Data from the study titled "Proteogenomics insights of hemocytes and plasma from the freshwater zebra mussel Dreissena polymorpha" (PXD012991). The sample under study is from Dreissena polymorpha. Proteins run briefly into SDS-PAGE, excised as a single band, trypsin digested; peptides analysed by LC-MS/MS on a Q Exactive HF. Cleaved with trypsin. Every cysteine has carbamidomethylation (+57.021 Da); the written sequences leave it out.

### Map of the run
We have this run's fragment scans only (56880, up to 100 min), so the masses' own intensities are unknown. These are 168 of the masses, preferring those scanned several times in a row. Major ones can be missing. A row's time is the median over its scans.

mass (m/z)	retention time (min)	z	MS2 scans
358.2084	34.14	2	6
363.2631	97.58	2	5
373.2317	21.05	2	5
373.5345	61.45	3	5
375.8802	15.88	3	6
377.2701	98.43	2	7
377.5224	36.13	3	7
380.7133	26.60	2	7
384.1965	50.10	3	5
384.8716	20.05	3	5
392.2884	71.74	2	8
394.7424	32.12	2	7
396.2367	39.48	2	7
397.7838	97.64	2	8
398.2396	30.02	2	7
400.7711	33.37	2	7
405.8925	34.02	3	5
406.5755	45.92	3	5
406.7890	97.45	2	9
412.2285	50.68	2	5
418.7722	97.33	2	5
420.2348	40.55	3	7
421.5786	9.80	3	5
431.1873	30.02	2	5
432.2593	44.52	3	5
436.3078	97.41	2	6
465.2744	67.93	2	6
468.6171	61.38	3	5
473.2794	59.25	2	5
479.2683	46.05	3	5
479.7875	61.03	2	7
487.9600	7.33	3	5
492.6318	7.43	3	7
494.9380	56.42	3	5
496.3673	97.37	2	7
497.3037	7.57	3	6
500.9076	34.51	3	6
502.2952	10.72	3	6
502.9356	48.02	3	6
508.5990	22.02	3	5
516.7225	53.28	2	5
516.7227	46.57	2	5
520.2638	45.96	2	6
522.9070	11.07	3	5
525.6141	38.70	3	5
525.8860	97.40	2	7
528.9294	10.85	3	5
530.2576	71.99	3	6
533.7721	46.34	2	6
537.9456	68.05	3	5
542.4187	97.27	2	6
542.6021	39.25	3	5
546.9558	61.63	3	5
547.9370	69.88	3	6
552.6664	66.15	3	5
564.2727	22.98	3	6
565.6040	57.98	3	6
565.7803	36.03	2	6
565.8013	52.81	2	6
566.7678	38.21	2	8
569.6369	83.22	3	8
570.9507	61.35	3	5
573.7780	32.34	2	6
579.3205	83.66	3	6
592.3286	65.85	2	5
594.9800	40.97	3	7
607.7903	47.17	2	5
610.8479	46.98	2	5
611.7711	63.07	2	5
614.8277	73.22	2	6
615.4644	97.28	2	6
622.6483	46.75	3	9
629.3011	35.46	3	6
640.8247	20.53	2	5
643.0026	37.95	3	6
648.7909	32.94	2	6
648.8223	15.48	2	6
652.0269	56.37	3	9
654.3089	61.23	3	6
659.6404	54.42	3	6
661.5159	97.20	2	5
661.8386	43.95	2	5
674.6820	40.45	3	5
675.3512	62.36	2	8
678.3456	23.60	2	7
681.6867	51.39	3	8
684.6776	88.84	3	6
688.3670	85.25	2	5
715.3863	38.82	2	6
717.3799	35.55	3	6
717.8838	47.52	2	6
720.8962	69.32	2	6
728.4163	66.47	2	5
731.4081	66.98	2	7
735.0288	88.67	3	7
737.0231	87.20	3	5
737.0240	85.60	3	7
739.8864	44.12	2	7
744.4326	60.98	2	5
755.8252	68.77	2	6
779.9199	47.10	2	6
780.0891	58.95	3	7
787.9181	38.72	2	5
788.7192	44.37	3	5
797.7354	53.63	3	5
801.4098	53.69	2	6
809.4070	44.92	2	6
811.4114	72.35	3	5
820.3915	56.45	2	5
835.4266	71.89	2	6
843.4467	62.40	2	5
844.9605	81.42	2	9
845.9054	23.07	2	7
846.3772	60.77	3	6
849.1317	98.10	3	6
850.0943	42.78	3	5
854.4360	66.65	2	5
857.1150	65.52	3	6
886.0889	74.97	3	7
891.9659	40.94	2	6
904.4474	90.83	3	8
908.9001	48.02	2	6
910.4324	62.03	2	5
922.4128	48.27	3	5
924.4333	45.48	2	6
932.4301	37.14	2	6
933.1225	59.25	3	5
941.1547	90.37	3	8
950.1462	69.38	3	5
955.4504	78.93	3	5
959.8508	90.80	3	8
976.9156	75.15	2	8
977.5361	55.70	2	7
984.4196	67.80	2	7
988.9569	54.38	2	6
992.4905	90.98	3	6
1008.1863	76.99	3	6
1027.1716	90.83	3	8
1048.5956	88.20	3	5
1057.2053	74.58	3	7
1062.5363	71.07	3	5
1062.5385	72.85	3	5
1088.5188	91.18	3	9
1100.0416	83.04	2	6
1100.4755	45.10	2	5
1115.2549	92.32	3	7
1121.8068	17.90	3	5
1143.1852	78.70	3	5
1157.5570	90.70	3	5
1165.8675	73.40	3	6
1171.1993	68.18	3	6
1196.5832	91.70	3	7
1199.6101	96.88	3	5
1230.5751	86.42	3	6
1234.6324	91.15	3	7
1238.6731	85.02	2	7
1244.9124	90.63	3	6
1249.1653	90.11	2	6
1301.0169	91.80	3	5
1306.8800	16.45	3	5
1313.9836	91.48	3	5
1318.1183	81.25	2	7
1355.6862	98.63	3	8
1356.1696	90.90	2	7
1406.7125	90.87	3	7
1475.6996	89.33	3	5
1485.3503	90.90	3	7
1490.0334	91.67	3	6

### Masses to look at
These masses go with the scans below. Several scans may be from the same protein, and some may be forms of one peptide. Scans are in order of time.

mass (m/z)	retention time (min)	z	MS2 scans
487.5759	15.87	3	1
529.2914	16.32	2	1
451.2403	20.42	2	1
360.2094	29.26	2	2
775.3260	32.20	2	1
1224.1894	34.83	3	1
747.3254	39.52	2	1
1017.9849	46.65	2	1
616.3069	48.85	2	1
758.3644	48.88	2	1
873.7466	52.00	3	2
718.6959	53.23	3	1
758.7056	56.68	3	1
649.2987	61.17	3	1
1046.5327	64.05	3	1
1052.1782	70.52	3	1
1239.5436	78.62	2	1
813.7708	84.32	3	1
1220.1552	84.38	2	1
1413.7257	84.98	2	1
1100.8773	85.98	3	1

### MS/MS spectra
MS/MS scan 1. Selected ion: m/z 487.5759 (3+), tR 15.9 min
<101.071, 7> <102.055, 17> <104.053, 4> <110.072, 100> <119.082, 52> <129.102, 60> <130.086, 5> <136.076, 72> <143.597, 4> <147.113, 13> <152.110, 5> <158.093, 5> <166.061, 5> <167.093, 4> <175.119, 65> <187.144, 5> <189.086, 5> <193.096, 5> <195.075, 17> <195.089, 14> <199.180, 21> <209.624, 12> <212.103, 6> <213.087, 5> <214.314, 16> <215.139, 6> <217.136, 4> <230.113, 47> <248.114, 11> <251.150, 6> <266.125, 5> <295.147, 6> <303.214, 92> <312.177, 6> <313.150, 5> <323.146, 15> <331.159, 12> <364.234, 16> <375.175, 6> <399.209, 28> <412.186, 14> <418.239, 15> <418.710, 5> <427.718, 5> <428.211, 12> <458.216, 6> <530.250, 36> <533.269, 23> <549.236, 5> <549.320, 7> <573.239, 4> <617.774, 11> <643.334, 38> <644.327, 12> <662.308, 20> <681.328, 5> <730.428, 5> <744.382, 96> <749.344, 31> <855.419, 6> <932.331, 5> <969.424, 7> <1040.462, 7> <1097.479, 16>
Ion assignments: 175.12: y1, 303.21: y2, 152.11: y2^2, 418.24: y3, 209.62: y3^2, 533.27: y4, 662.31: y5, 749.34: y6, 375.18: y6^2, 969.42: y8, 1040.46: y9, 1097.48: y10, 617.77: y11^2, 412.19: y11^3, 364.23: b3, 158.09: y1-NH3, 143.60: y2-NH3^2, 323.15: y5-NH3^2, 199.18: a2, 167.09: internal-HG-CO, 195.09: internal-HG, 251.15: internal-IH, 266.13: internal-HGA, 102.06: immonium E, 110.07: immonium H, 136.08: immonium Y
Plausible peptides: {"IIHGAGYSEDDKR": 0.99}

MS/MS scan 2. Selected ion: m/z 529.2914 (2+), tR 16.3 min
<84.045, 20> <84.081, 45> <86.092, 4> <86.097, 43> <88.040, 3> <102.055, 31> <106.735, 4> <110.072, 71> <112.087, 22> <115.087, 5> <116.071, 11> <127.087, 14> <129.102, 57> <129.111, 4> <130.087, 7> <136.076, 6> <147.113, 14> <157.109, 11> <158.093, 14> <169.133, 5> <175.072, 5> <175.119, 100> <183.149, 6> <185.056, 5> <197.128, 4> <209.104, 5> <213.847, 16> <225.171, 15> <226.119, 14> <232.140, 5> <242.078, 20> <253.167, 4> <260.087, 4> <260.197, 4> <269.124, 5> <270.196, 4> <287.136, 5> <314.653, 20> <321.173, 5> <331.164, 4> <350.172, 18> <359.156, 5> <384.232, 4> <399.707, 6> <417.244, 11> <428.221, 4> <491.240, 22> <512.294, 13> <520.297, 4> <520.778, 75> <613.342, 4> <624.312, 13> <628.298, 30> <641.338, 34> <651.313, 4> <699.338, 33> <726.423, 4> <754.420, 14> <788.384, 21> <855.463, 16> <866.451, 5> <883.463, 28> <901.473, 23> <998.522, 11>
Ion assignments: 175.12: y1, 417.24: y3, 788.38: y6, 901.47: y7, 270.20: b2, 384.23: b3, 512.29: b4, 641.34: b5, 321.17: b5^2, 754.42: b6, 883.46: b7, 157.11: y1-H2O, 158.09: y1-NH3, 287.14: y2-NH3, 253.17: b2-NH3, 624.31: b5-NH3, 866.45: b7-NH3, 129.11: a1, 613.34: a5, 726.42: a6, 855.46: a7, 520.78: p-NH3^2, 84.05: immonium E-H2O, 86.10: immonium L/I, 102.06: immonium E, 112.09: immonium R-NH3
Plausible peptides: {"RINQEIER": 0.99}
Probably mixed in: DSGVAHCVGR, 2+, precursor 529.25. Ions: 232.14: y2, 260.09: b3, 359.16: b4, 491.24: y4, 628.30: y5, 699.34: y6

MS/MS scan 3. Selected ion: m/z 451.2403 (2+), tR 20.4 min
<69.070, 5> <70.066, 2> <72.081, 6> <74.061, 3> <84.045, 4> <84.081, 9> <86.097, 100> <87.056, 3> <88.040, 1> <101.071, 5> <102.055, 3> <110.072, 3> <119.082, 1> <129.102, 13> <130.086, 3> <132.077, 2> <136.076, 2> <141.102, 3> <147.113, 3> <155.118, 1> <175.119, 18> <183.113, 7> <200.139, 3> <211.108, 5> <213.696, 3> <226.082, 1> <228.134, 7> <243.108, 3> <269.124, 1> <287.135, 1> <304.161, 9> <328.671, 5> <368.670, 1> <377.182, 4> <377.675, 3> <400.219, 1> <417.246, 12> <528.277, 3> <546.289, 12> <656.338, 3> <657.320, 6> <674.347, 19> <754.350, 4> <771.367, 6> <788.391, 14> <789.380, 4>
Relative to scan 2, the neutral mass is about 156.10 Da lighter. The peaks in common include that scan's y1, y3 and y6. Shifted by that mass: that scan's b3 to 228.13 (b2 here).
Ion assignments: 175.12: y1, 304.16: y2, 417.25: y3, 546.29: y4, 674.35: y5, 788.39: y6, 228.13: b2, 287.14: y2-NH3, 400.22: y3-NH3, 528.28: y4-H2O, 656.34: y5-H2O, 657.32: y5-NH3, 328.67: y5-H2O^2, 771.37: y6-NH3, 211.11: b2-NH3, 200.14: a2, 243.11: internal-NQ, 84.05: immonium E-H2O, 86.10: immonium L/I, 87.06: immonium N, 101.07: immonium Q, 102.06: immonium E
Plausible peptides: {"INQEIER": 0.99}

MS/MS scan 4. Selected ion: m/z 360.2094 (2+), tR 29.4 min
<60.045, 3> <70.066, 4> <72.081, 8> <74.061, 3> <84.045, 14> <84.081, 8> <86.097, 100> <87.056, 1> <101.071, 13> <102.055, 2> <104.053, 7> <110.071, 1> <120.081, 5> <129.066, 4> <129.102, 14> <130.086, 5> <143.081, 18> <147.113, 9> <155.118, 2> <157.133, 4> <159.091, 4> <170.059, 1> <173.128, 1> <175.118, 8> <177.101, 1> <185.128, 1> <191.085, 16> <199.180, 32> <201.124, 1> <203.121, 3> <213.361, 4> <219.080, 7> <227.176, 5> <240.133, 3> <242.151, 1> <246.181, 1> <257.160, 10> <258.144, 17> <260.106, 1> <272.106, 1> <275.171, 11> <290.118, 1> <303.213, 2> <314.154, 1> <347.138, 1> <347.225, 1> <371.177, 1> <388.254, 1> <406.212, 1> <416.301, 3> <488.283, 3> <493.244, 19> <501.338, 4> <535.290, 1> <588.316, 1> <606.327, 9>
Ion assignments: 147.11: y1, 246.18: y2, 347.23: y3, 535.29: y5, 606.33: y6, 185.13: b2, 242.15: b3, 129.10: y1-H2O, 130.09: y1-NH3, 588.32: y6-H2O, 157.13: a2, 260.11: internal-AGM, 272.11: internal-GMT-H2O, 290.12: internal-GMT, 72.08: immonium V, 74.06: immonium T, 84.08: immonium K-NH3, 86.10: immonium L/I, 104.05: immonium M
Plausible peptides: {"LAGMTVK": 0.80, "LAGMSLK": 0.05}
The evidence is split between these peptides.

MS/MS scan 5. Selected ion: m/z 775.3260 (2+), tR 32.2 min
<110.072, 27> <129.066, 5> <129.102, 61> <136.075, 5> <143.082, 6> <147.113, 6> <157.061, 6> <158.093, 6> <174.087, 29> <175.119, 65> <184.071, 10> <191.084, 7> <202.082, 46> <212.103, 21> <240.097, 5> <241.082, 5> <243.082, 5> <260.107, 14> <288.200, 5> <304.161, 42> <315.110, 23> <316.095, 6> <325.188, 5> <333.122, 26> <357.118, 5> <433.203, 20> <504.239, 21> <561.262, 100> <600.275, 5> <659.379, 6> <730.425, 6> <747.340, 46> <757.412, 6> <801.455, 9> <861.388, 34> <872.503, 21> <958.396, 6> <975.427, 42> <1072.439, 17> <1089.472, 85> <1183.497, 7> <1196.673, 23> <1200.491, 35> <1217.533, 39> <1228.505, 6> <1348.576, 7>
Ion assignments: 175.12: y1, 304.16: y2, 433.20: y3, 504.24: y4, 561.26: y5, 747.34: y6, 861.39: y7, 975.43: y8, 1089.47: y9, 1217.53: y10, 1348.58: y11, 202.08: b2, 333.12: b3, 158.09: y1-NH3, 958.40: y8-NH3, 1072.44: y9-NH3, 1200.49: y10-NH3, 184.07: b2-H2O, 315.11: b3-H2O, 316.10: b3-NH3, 174.09: a2, 129.07: internal-GA, 260.11: internal-MQ
Plausible peptides: {"NSMQNNNWGAEER": 0.99}

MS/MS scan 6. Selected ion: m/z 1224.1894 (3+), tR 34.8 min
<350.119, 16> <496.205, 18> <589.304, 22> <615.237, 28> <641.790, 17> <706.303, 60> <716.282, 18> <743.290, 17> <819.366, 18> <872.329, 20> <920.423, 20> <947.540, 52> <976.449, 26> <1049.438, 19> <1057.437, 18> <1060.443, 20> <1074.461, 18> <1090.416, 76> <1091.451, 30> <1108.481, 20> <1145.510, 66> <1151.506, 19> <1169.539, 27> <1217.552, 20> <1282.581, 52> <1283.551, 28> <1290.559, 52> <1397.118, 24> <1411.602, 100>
Ion assignments: 1090.42: y10, 350.12: b3, 615.24: b5, 716.28: b6, 1074.46: b10, 1145.51: b11, 1282.58: b12, 641.79: b12^2, 1411.60: b13, 706.30: b13^2, 1290.56: b23^2, 1057.44: b10-NH3, 1060.44: b19-NH3^2, 1217.55: b22-NH3^2
Plausible peptides: {"SMMQHTSTGIAHEPQEENQSKVEPDATENDEAE at M+1": 0.80, "SMMQHTSTGIAHEPQEEN[Deamidated]QSKVEPDATENDEAE": 0.05}
The extra dalton could be deamidation or an isotope peak.

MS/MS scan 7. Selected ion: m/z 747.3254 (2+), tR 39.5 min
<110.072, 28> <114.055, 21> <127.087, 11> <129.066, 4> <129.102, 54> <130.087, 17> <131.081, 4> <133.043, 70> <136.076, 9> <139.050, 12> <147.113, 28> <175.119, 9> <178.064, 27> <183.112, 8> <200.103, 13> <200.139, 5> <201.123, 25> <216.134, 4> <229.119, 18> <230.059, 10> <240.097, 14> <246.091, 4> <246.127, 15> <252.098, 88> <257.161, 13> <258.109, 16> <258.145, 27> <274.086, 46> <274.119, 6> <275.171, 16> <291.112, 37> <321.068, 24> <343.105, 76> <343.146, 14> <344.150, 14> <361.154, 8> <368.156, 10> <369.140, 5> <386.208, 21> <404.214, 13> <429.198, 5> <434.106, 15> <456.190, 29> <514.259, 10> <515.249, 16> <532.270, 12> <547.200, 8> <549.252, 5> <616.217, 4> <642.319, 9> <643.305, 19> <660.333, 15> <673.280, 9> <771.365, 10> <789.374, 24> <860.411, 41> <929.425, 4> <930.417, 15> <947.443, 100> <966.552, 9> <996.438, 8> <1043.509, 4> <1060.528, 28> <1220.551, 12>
Ion assignments: 147.11: y1, 275.17: y2, 404.21: y3, 532.27: y4, 660.33: y5, 789.37: y6, 860.41: y7, 947.44: y8, 1060.53: y9, 1220.55: y10, 114.06: b1, 274.09: b2, 547.20: b4, 129.10: y1-H2O, 130.09: y1-NH3, 257.16: y2-H2O, 258.15: y2-NH3, 386.21: y3-H2O, 514.26: y4-H2O, 515.25: y4-NH3, 642.32: y5-H2O, 643.31: y5-NH3, 771.37: y6-H2O, 929.43: y8-H2O, 930.42: y8-NH3, 1043.51: y9-NH3, 616.22: b5-H2O, 246.09: a2, 183.11: internal-LS-H2O, 201.12: internal-LS, 240.10: internal-EQ-H2O, 246.13: internal-CL-CO, 258.11: internal-EQ, 274.12: internal-CL, 321.07: internal-CC, 343.15: internal-CLS-H2O, 361.15: internal-CLS, 133.04: immonium C(cam)
Plausible peptides: {"[Acetyl]-ACCLSAEQQEQK": 0.99}

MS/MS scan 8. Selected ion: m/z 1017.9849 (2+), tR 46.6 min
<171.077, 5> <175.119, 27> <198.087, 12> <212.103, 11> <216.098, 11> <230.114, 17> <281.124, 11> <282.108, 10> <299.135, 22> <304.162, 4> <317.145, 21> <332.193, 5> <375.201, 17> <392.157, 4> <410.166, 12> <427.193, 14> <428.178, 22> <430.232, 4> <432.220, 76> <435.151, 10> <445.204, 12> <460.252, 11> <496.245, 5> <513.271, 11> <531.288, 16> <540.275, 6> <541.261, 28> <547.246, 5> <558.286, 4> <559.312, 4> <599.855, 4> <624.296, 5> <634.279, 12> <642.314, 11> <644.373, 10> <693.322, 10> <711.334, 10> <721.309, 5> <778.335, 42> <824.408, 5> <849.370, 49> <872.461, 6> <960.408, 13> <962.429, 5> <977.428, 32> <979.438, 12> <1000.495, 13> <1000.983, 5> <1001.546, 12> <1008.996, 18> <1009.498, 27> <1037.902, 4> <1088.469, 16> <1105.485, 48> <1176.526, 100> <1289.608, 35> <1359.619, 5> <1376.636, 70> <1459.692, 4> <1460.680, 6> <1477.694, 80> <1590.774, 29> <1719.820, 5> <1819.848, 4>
Ion assignments: 175.12: y1, 304.16: y2, 375.20: y3, 432.22: y4, 547.25: y5, 634.28: y6, 721.31: y7, 778.34: y8, 849.37: y9, 977.43: y10, 1105.49: y11, 1176.53: y12, 1289.61: y13, 1376.64: y14, 1477.69: y15, 1590.77: y16, 216.10: b2, 317.15: b3, 445.20: b4, 558.29: b5, 960.41: y10-NH3, 1088.47: y11-NH3, 1359.62: y14-NH3, 198.09: b2-H2O, 299.14: b3-H2O, 427.19: b4-H2O, 428.18: b4-NH3, 540.28: b5-H2O, 541.26: b5-NH3, 642.31: b6-NH3, 212.10: internal-TQ-H2O, 230.11: internal-TQ, 430.23: internal-STQL
Plausible peptides: {"QSTQLTSLAQQAGSSDGAER": 0.99}

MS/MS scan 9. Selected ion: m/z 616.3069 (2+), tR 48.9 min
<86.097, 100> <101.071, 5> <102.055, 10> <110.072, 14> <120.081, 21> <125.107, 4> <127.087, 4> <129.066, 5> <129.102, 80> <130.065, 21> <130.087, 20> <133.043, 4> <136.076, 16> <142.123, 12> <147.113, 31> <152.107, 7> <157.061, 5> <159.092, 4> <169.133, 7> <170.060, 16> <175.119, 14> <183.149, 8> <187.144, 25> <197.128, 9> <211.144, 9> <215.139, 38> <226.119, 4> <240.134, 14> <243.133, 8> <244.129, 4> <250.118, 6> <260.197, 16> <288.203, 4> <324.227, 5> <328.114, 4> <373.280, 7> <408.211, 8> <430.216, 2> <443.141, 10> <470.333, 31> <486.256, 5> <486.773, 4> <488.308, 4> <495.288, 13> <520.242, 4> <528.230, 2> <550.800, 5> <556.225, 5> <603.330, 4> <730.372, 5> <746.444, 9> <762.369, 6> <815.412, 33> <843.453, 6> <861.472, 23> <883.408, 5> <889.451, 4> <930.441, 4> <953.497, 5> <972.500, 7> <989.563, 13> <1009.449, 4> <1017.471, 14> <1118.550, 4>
Ion assignments: 147.11: y1, 260.20: y2, 373.28: y3, 488.31: y4, 603.33: y5, 815.41: y7, 408.21: y7^2, 930.44: y8, 1017.47: y9, 215.14: b2, 129.10: y1-H2O, 130.09: y1-NH3, 197.13: b2-H2O, 187.14: a2, 328.11: internal-DPD, 443.14: internal-DPDD, 556.23: internal-PDDDL, 86.10: immonium L/I
Plausible peptides: {"LTSDPDDDLLK": 0.99}
Probably mixed in: LEKDFEPLIK, 2+, precursor 616.35. Ions: 243.13: b2, 470.33: y4, 486.26: b4, 746.44: y6, 762.37: b6, 861.47: y7, 972.50: b8, 989.56: y8

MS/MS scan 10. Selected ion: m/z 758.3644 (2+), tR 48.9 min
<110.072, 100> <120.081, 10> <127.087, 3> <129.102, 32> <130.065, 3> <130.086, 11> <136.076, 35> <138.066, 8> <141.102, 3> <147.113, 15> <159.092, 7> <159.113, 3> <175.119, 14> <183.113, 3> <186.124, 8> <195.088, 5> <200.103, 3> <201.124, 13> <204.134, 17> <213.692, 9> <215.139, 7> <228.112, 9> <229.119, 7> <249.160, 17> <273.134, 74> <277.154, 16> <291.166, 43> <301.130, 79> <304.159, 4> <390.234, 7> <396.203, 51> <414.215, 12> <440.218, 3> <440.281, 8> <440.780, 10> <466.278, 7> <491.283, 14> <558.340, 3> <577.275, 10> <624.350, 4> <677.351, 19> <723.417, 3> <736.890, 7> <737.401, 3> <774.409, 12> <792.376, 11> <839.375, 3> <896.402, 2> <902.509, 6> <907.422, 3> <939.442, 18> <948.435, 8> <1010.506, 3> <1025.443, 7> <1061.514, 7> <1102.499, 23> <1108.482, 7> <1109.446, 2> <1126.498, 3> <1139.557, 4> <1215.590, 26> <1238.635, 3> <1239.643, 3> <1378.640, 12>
Ion assignments: 147.11: y1, 204.13: y2, 291.17: y3, 390.23: y4, 491.28: y5, 677.35: y7, 792.38: y8, 939.44: y9, 1102.50: y10, 1215.59: y11, 1378.64: y12, 301.13: b2, 414.22: b3, 577.28: b4, 839.38: b6, 896.40: b7, 1025.44: b8, 1126.50: b9, 129.10: y1-H2O, 130.09: y1-NH3, 186.12: y2-H2O, 396.20: b3-H2O, 1108.48: b9-H2O, 273.13: a2, 183.11: internal-TV-H2O, 201.12: internal-TV, 249.16: internal-YL-CO, 277.15: internal-YL, 440.22: internal-YLY, 110.07: immonium H, 120.08: immonium F, 136.08: immonium Y
Plausible peptides: {"HYLYFDGETVSGK": 0.90}

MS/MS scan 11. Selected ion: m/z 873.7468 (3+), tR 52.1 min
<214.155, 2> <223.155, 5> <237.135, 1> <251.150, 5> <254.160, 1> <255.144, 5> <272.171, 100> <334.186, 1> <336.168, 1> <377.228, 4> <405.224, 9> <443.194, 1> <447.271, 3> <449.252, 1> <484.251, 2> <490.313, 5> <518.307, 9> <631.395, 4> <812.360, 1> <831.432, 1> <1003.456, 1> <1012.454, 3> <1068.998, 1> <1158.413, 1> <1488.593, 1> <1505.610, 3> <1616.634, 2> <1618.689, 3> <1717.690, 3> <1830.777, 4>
Ion assignments: 272.17: y2, 484.25: y4, 831.43: y7, 1830.78: y16, 405.22: b4, 518.31: b5, 631.40: b6, 254.16: y2-H2O, 255.14: y2-NH3, 377.23: a4, 490.31: a5, 223.16: internal-HI-CO, 237.14: internal-VH, 251.15: internal-HI, 334.19: internal-PVH, 447.27: internal-PVHI
Plausible peptides: {"APVHIITGSAGCQEDHDSFIPDPR": 0.90}

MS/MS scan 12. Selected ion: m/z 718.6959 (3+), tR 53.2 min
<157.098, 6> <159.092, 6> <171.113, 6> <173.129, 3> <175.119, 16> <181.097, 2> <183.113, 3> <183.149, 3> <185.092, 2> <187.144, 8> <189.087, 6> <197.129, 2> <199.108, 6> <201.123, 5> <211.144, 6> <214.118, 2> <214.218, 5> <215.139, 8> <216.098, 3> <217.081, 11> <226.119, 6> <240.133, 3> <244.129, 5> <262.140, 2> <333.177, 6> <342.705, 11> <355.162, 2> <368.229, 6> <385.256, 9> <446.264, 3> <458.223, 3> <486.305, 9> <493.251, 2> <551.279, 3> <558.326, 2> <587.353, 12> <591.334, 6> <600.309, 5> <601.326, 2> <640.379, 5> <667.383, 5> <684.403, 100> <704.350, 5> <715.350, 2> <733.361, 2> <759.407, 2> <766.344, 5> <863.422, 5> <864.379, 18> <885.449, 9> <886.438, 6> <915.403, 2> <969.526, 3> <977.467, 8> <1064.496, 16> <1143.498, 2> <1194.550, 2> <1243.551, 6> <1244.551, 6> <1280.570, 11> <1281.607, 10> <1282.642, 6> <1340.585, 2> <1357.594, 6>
Ion assignments: 175.12: y1, 385.26: y3, 486.31: y4, 587.35: y5, 684.40: y6, 342.71: y6^2, 215.14: b2, 458.22: b4, 1243.55: b10, 1357.59: b11, 368.23: y3-NH3, 667.38: y6-NH3, 197.13: b2-H2O, 187.14: a2, 171.11: internal-PT-CO, 181.10: internal-PT-H2O, 183.15: internal-IP-CO, 189.09: internal-TD-CO, 199.11: internal-PT, 211.14: internal-IP, 216.10: internal-TN, 217.08: internal-TD, 1244.55: b10 13C
Plausible peptides: {"ITNEKYDYTDNIPTTPLR": 0.99}

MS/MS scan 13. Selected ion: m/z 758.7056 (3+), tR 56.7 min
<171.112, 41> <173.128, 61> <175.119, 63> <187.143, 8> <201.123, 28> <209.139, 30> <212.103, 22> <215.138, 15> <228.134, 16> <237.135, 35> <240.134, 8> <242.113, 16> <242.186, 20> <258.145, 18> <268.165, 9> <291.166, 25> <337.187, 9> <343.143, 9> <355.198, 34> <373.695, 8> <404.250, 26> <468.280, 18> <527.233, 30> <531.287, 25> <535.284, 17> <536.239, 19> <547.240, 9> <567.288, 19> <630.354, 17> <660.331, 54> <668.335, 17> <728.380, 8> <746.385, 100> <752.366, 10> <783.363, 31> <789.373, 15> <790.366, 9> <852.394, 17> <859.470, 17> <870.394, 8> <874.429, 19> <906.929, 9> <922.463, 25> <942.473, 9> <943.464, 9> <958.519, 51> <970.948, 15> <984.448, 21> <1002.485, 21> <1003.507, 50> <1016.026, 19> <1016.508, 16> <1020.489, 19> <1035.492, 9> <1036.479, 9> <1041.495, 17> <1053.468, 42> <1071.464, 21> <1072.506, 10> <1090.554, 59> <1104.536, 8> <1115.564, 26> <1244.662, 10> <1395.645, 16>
Ion assignments: 291.17: y3, 404.25: y4, 535.28: y5, 746.39: y7, 373.70: y7^2, 859.47: y8, 1090.55: y11, 237.14: b2, 567.29: b6, 668.34: b7, 783.36: b8, 870.39: b9, 1071.46: b11, 536.24: b11^2, 728.38: y7-H2O, 1053.47: b11-H2O, 527.23: b11-H2O^2, 209.14: a2, 173.13: internal-VT-CO, 201.12: internal-VT, 212.10: internal-PN, 240.13: internal-VTG-H2O, 258.15: internal-VTG, 343.14: internal-PNM, 355.20: internal-GSLP
Plausible peptides: {"HVTGTATDSNSLSGSLPNMLGSK": 0.99}
Probably mixed in: AVVQYREEETM[Oxidation]YVEALGDR, 3+, precursor 758.70. Ions: 171.11: b2, 175.12: y1, 531.29: y5, 660.33: y6, 922.46: y8, 1104.54: b9

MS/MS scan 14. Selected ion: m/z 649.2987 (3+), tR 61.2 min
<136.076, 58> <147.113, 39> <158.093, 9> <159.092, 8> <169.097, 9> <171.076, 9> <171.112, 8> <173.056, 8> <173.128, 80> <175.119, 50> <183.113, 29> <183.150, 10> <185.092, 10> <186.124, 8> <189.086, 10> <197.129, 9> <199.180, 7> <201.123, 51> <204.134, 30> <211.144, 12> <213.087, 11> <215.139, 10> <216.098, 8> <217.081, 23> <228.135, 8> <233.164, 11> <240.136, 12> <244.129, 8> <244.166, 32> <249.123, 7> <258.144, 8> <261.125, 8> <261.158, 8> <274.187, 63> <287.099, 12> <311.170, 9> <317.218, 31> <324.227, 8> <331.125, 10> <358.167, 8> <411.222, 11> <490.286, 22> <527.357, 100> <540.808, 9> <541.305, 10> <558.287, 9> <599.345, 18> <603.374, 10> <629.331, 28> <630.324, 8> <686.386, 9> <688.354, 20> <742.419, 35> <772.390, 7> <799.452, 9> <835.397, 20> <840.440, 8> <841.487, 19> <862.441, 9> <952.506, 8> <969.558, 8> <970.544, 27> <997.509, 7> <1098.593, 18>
Ion assignments: nothing assigned
Plausible peptides: not identified

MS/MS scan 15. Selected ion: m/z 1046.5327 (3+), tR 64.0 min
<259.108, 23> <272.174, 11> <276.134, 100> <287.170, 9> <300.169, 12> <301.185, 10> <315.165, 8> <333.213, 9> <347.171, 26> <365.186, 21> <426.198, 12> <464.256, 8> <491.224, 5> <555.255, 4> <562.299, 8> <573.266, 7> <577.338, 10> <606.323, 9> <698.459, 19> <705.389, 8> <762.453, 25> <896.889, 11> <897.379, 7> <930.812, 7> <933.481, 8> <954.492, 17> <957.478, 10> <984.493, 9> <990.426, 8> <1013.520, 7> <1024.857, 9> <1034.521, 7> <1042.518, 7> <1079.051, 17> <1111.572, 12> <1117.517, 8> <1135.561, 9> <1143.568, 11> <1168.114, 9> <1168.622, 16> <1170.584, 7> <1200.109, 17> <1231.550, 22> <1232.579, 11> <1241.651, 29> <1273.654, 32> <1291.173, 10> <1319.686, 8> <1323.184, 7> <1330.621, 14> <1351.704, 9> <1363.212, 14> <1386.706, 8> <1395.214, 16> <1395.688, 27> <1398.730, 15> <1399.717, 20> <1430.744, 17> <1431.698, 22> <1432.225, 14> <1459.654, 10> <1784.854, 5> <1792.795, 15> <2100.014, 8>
Ion assignments: nothing assigned
Plausible peptides: not identified

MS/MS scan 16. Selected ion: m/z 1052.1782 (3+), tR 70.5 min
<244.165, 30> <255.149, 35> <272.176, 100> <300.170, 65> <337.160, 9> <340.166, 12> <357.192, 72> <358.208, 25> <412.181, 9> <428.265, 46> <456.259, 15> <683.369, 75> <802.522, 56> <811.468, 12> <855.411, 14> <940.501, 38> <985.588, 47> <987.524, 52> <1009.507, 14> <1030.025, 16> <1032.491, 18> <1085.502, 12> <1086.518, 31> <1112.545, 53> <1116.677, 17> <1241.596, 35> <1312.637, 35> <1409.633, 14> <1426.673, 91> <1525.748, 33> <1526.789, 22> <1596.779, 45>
Ion assignments: 244.17: y2, 358.21: y3, 683.37: y6, 811.47: y7, 940.50: y8, 1112.55: y10, 1241.60: y11, 1312.64: y12, 1426.67: y13, 1525.75: y14, 1596.78: y15, 1085.50: y20^2, 300.17: b2, 357.19: b3, 456.26: b4, 1409.63: y13-NH3, 272.18: a2, 428.27: a4
Plausible peptides: {"WLGVVDNTVEDDTLAVNAEGDEKPVENPK at M+1": 0.80, "WLGVVDN[Deamidated]TVEDDTLAVNAEGDEKPVENPK": 0.15}
The extra dalton could be deamidation or an isotope peak.

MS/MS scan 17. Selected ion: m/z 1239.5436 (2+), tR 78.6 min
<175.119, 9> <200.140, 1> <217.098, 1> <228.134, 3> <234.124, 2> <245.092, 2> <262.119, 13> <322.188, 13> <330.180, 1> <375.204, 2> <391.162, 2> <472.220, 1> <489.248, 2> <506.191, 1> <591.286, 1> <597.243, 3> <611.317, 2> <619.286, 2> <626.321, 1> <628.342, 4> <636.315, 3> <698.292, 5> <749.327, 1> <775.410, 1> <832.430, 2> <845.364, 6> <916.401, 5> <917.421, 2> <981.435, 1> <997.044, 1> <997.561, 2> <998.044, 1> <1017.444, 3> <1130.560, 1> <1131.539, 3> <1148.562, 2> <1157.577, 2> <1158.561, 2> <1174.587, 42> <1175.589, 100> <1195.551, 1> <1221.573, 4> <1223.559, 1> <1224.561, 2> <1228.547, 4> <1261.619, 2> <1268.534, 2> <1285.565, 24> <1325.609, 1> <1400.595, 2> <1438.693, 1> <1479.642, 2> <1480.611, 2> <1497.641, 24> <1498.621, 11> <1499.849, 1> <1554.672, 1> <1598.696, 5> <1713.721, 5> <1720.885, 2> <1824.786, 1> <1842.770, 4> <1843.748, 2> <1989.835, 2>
Ion assignments: 175.12: y1, 322.19: y2, 597.24: y4, 698.29: y5, 845.36: y6, 916.40: y7, 1017.44: y8, 1228.55: y10, 1285.57: y11, 1400.60: y12, 1497.64: y13, 749.33: y13^2, 1598.70: y14, 1713.72: y15, 1842.77: y16, 1989.84: y17, 262.12: b2, 375.20: b3, 489.25: b4, 636.32: b5, 981.44: b8, 1268.53: y11-NH3, 1479.64: y13-H2O, 1480.61: y13-NH3, 245.09: b2-NH3, 472.22: b4-NH3, 619.29: b5-NH3, 234.12: a2, 200.14: internal-NI-CO, 228.13: internal-NI, 391.16: internal-NFE, 506.19: internal-NFED
Plausible peptides: {"FNINFEDTPDGPNTAFTCDFR": 0.99}

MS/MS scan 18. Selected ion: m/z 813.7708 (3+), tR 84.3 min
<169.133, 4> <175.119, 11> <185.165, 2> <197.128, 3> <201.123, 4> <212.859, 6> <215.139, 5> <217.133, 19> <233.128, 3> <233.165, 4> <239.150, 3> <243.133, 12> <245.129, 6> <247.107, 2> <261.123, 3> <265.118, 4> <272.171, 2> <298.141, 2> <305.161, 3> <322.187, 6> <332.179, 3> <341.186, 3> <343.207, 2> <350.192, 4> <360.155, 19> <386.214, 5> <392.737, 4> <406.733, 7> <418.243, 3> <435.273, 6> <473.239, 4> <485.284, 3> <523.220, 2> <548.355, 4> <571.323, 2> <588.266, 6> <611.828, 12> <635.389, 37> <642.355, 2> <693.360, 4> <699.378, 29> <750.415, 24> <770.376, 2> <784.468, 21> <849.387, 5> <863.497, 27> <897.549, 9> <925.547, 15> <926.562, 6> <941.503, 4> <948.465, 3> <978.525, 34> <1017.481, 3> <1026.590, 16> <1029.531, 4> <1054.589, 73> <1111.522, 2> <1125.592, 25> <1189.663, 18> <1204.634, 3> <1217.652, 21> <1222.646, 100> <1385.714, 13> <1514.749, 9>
Ion assignments: 175.12: y1, 322.19: y2, 435.27: y3, 548.36: y4, 635.39: y5, 750.42: y6, 863.50: y7, 978.53: y8, 1125.59: y9, 1222.65: y10, 611.83: y10^2, 1385.71: y11, 693.36: y11^2, 1514.75: y12, 343.21: b3, 642.36: b6, 699.38: b7, 350.19: b7^2, 406.73: b8^2, 925.55: b9, 1054.59: b10, 1217.65: b11, 305.16: y2-NH3, 418.24: y3-NH3, 1204.63: y10-H2O, 239.15: b2-NH3, 341.19: b7-H2O^2, 897.55: a9, 1026.59: a10, 1189.66: a11, 201.12: internal-SI, 215.14: internal-IE-CO, 217.13: internal-PF-CO, 233.13: internal-YP-CO, 243.13: internal-IE, 245.13: internal-PF, 261.12: internal-YP, 360.16: internal-PFD, 473.24: internal-PFDL, 523.22: internal-YPFD, 588.27: internal-PFDLD
Plausible peptides: {"VRSPTTGIIEYPFDLDSIIFR": 0.99}

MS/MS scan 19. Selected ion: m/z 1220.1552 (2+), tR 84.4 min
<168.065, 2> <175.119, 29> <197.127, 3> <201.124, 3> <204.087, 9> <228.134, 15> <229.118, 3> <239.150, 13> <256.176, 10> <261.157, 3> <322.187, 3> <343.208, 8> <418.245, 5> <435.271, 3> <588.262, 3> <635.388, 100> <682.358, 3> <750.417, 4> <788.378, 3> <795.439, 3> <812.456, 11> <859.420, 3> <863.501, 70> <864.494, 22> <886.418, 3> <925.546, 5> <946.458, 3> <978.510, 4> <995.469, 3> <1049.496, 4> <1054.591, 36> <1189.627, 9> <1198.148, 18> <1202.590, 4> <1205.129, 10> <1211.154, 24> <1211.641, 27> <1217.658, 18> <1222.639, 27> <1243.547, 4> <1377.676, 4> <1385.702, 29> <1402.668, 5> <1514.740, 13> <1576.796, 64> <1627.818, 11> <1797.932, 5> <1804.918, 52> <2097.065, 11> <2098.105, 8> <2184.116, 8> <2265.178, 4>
Same neutral mass as scan 18, in a different charge state and at about the same time. Shared peaks include scan 18's y3, y5, y6, y7, y8, y10, y11 and y12.
Ion assignments: 175.12: y1, 322.19: y2, 435.27: y3, 635.39: y5, 750.42: y6, 863.50: y7, 978.51: y8, 1222.64: y10, 1385.70: y11, 1514.74: y12, 1627.82: y13, 1797.93: y15, 2097.07: y18, 2184.12: y19, 256.18: b2, 343.21: b3, 812.46: b8, 925.55: b9, 1054.59: b10, 1217.66: b11, 1576.80: b14, 1804.92: b16, 946.46: b17^2, 2265.18: b20, 418.25: y3-NH3, 239.15: b2-NH3, 682.36: b7-NH3, 795.44: b8-NH3, 1211.15: p-H2O^2, 1211.64: p-NH3^2, 201.12: internal-SI, 229.12: internal-DL, 261.16: internal-IF, 588.26: internal-PFDLD
Plausible peptides: {"VRSPTTGIIEYPFDLDSIIFR": 0.99}

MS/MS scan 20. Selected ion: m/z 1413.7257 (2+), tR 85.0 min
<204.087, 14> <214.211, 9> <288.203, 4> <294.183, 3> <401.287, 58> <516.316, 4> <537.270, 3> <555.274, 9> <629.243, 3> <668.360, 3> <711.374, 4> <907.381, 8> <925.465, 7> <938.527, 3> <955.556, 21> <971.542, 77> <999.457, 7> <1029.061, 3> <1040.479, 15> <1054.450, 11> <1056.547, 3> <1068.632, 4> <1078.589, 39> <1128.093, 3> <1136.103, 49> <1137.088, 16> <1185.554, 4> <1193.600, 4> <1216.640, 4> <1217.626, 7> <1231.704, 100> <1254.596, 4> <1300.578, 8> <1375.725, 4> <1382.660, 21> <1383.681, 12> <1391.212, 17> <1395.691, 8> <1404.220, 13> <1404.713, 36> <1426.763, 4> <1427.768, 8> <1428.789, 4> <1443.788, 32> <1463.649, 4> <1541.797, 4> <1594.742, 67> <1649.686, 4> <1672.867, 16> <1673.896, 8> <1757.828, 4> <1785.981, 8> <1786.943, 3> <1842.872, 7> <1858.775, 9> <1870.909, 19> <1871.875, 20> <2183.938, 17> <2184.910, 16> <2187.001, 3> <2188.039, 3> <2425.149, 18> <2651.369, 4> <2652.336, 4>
Ion assignments: 288.20: y2, 401.29: y3, 516.32: y4, 955.56: y8, 1068.63: y9, 1231.70: y10, 1443.79: y12, 1672.87: y14, 1785.98: y15, 971.54: y16^2, 1029.06: y17^2, 1078.59: y18^2, 1136.10: y19^2, 1193.60: y20^2, 1040.48: b8, 1254.60: b10, 1382.66: b11, 1594.74: b13, 1757.83: b14, 1870.91: b15, 2425.15: b20, 2651.37: b22, 938.53: y8-NH3, 1426.76: y12-NH3, 1404.22: p-H2O^2, 1404.71: p-NH3^2, 555.27: internal-PTLQD, 668.36: internal-PTLQDI, 1427.77: y12-NH3 13C
Plausible peptides: {"YYLDDVDRITQPDYLPTLQDILR at M+1": 0.99}

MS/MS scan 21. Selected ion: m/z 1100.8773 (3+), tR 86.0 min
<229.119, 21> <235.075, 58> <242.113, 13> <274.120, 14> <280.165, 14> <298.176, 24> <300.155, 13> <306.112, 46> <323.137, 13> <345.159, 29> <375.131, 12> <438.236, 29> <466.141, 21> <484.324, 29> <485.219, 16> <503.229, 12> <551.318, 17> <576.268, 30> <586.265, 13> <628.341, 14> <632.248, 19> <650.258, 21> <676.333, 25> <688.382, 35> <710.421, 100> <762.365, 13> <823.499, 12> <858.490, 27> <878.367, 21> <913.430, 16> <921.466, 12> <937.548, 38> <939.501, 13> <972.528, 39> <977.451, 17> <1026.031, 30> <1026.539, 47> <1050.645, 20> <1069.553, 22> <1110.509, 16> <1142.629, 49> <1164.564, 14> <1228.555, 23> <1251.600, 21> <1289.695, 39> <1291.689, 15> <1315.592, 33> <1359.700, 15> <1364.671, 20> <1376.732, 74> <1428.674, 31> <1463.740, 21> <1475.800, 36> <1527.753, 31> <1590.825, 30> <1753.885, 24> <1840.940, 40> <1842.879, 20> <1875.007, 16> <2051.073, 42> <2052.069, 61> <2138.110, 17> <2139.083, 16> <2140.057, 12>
Ion assignments: nothing assigned
Plausible peptides: no peptide assigned

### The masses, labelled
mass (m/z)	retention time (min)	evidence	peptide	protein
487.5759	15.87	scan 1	IIHGAGYSEDDKR	Guanine nucleotide-binding protein subunit alpha (A0A9D4LWJ1)
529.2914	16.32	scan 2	RINQEIER	Guanine nucleotide-binding protein subunit alpha (A0A9D4LWJ1)
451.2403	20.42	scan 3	INQEIER	Guanine nucleotide-binding protein subunit alpha (A0A9D4LWJ1)
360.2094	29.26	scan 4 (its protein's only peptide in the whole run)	LAGMTVK (uncertain)	Translocation protein SEC62 (A0A9D4JRQ6), if the peptide is right (rests on one peptide)
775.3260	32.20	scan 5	NSMQNNNWGAEER	Galectin (A0A9D4H550)
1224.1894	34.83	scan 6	SMMQHTSTGIAHEPQEENQSKVEPDATENDEAE at M+1 (uncertain)	Uncharacterized protein (A0A9D4S078)
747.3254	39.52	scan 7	[Acetyl]-ACCLSAEQQEQK	Guanine nucleotide-binding protein subunit alpha (A0A9D4LWJ1)
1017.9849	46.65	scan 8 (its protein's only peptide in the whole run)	QSTQLTSLAQQAGSSDGAER	BSD domain-containing protein (A0A9D4D206) (rests on one peptide)
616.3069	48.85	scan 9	LTSDPDDDLLK	WH1 domain-containing protein (A0A9D4I0E7)
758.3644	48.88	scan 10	HYLYFDGETVSGK	Uncharacterized protein (A0A9D4S078)
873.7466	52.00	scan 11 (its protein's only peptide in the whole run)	APVHIITGSAGCQEDHDSFIPDPR	Purple acid phosphatase (A0A9D4R239) (rests on one peptide)
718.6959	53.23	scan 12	ITNEKYDYTDNIPTTPLR	WH1 domain-containing protein (A0A9D4I0E7)
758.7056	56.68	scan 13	HVTGTATDSNSLSGSLPNMLGSK	WH1 domain-containing protein (A0A9D4I0E7)
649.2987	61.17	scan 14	no label	-
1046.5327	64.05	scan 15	no label	-
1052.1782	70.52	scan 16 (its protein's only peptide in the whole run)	WLGVVDNTVEDDTLAVNAEGDEKPVENPK at M+1 (uncertain)	BSD domain-containing protein (A0A9D4D206) (rests on one peptide)
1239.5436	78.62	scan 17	FNINFEDTPDGPNTAFTCDFR	Galectin (A0A9D4H550)
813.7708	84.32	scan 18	VRSPTTGIIEYPFDLDSIIFR	Guanine nucleotide-binding protein subunit alpha (A0A9D4LWJ1)
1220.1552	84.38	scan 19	VRSPTTGIIEYPFDLDSIIFR	Guanine nucleotide-binding protein subunit alpha (A0A9D4LWJ1)
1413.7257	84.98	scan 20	YYLDDVDRITQPDYLPTLQDILR at M+1	Guanine nucleotide-binding protein subunit alpha (A0A9D4LWJ1)
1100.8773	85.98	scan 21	no label	-

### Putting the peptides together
- Scans 1, 2, 3, 7, 18, 19 and 20: 6 peptides of Guanine nucleotide-binding protein subunit alpha (DPMN_029483, A0A9D4LWJ1). These scans cover residues 2-21, 55-67 and 155-198 of its 355 residues.
- Scans 5 and 17: 2 peptides of Galectin (DPMN_130741, A0A9D4H550). These scans cover residues 40-60 and 73-85 of its 148 residues.
- Scans 6 and 10: 2 peptides of Uncharacterized protein (DPMN_011642, A0A9D4S078). These scans cover residues 37-49 and 313-345 of its 345 residues.
- Scans 8 and 16: 2 peptides of BSD domain-containing protein (DPMN_044294, A0A9D4D206). These scans cover residues 8-36 and 226-245 of its 361 residues.
- Scans 9, 12 and 13: 3 peptides of WH1 domain-containing protein (DPMN_046283, A0A9D4I0E7). These scans cover residues 174-191, 345-355 and 423-445 of its 470 residues.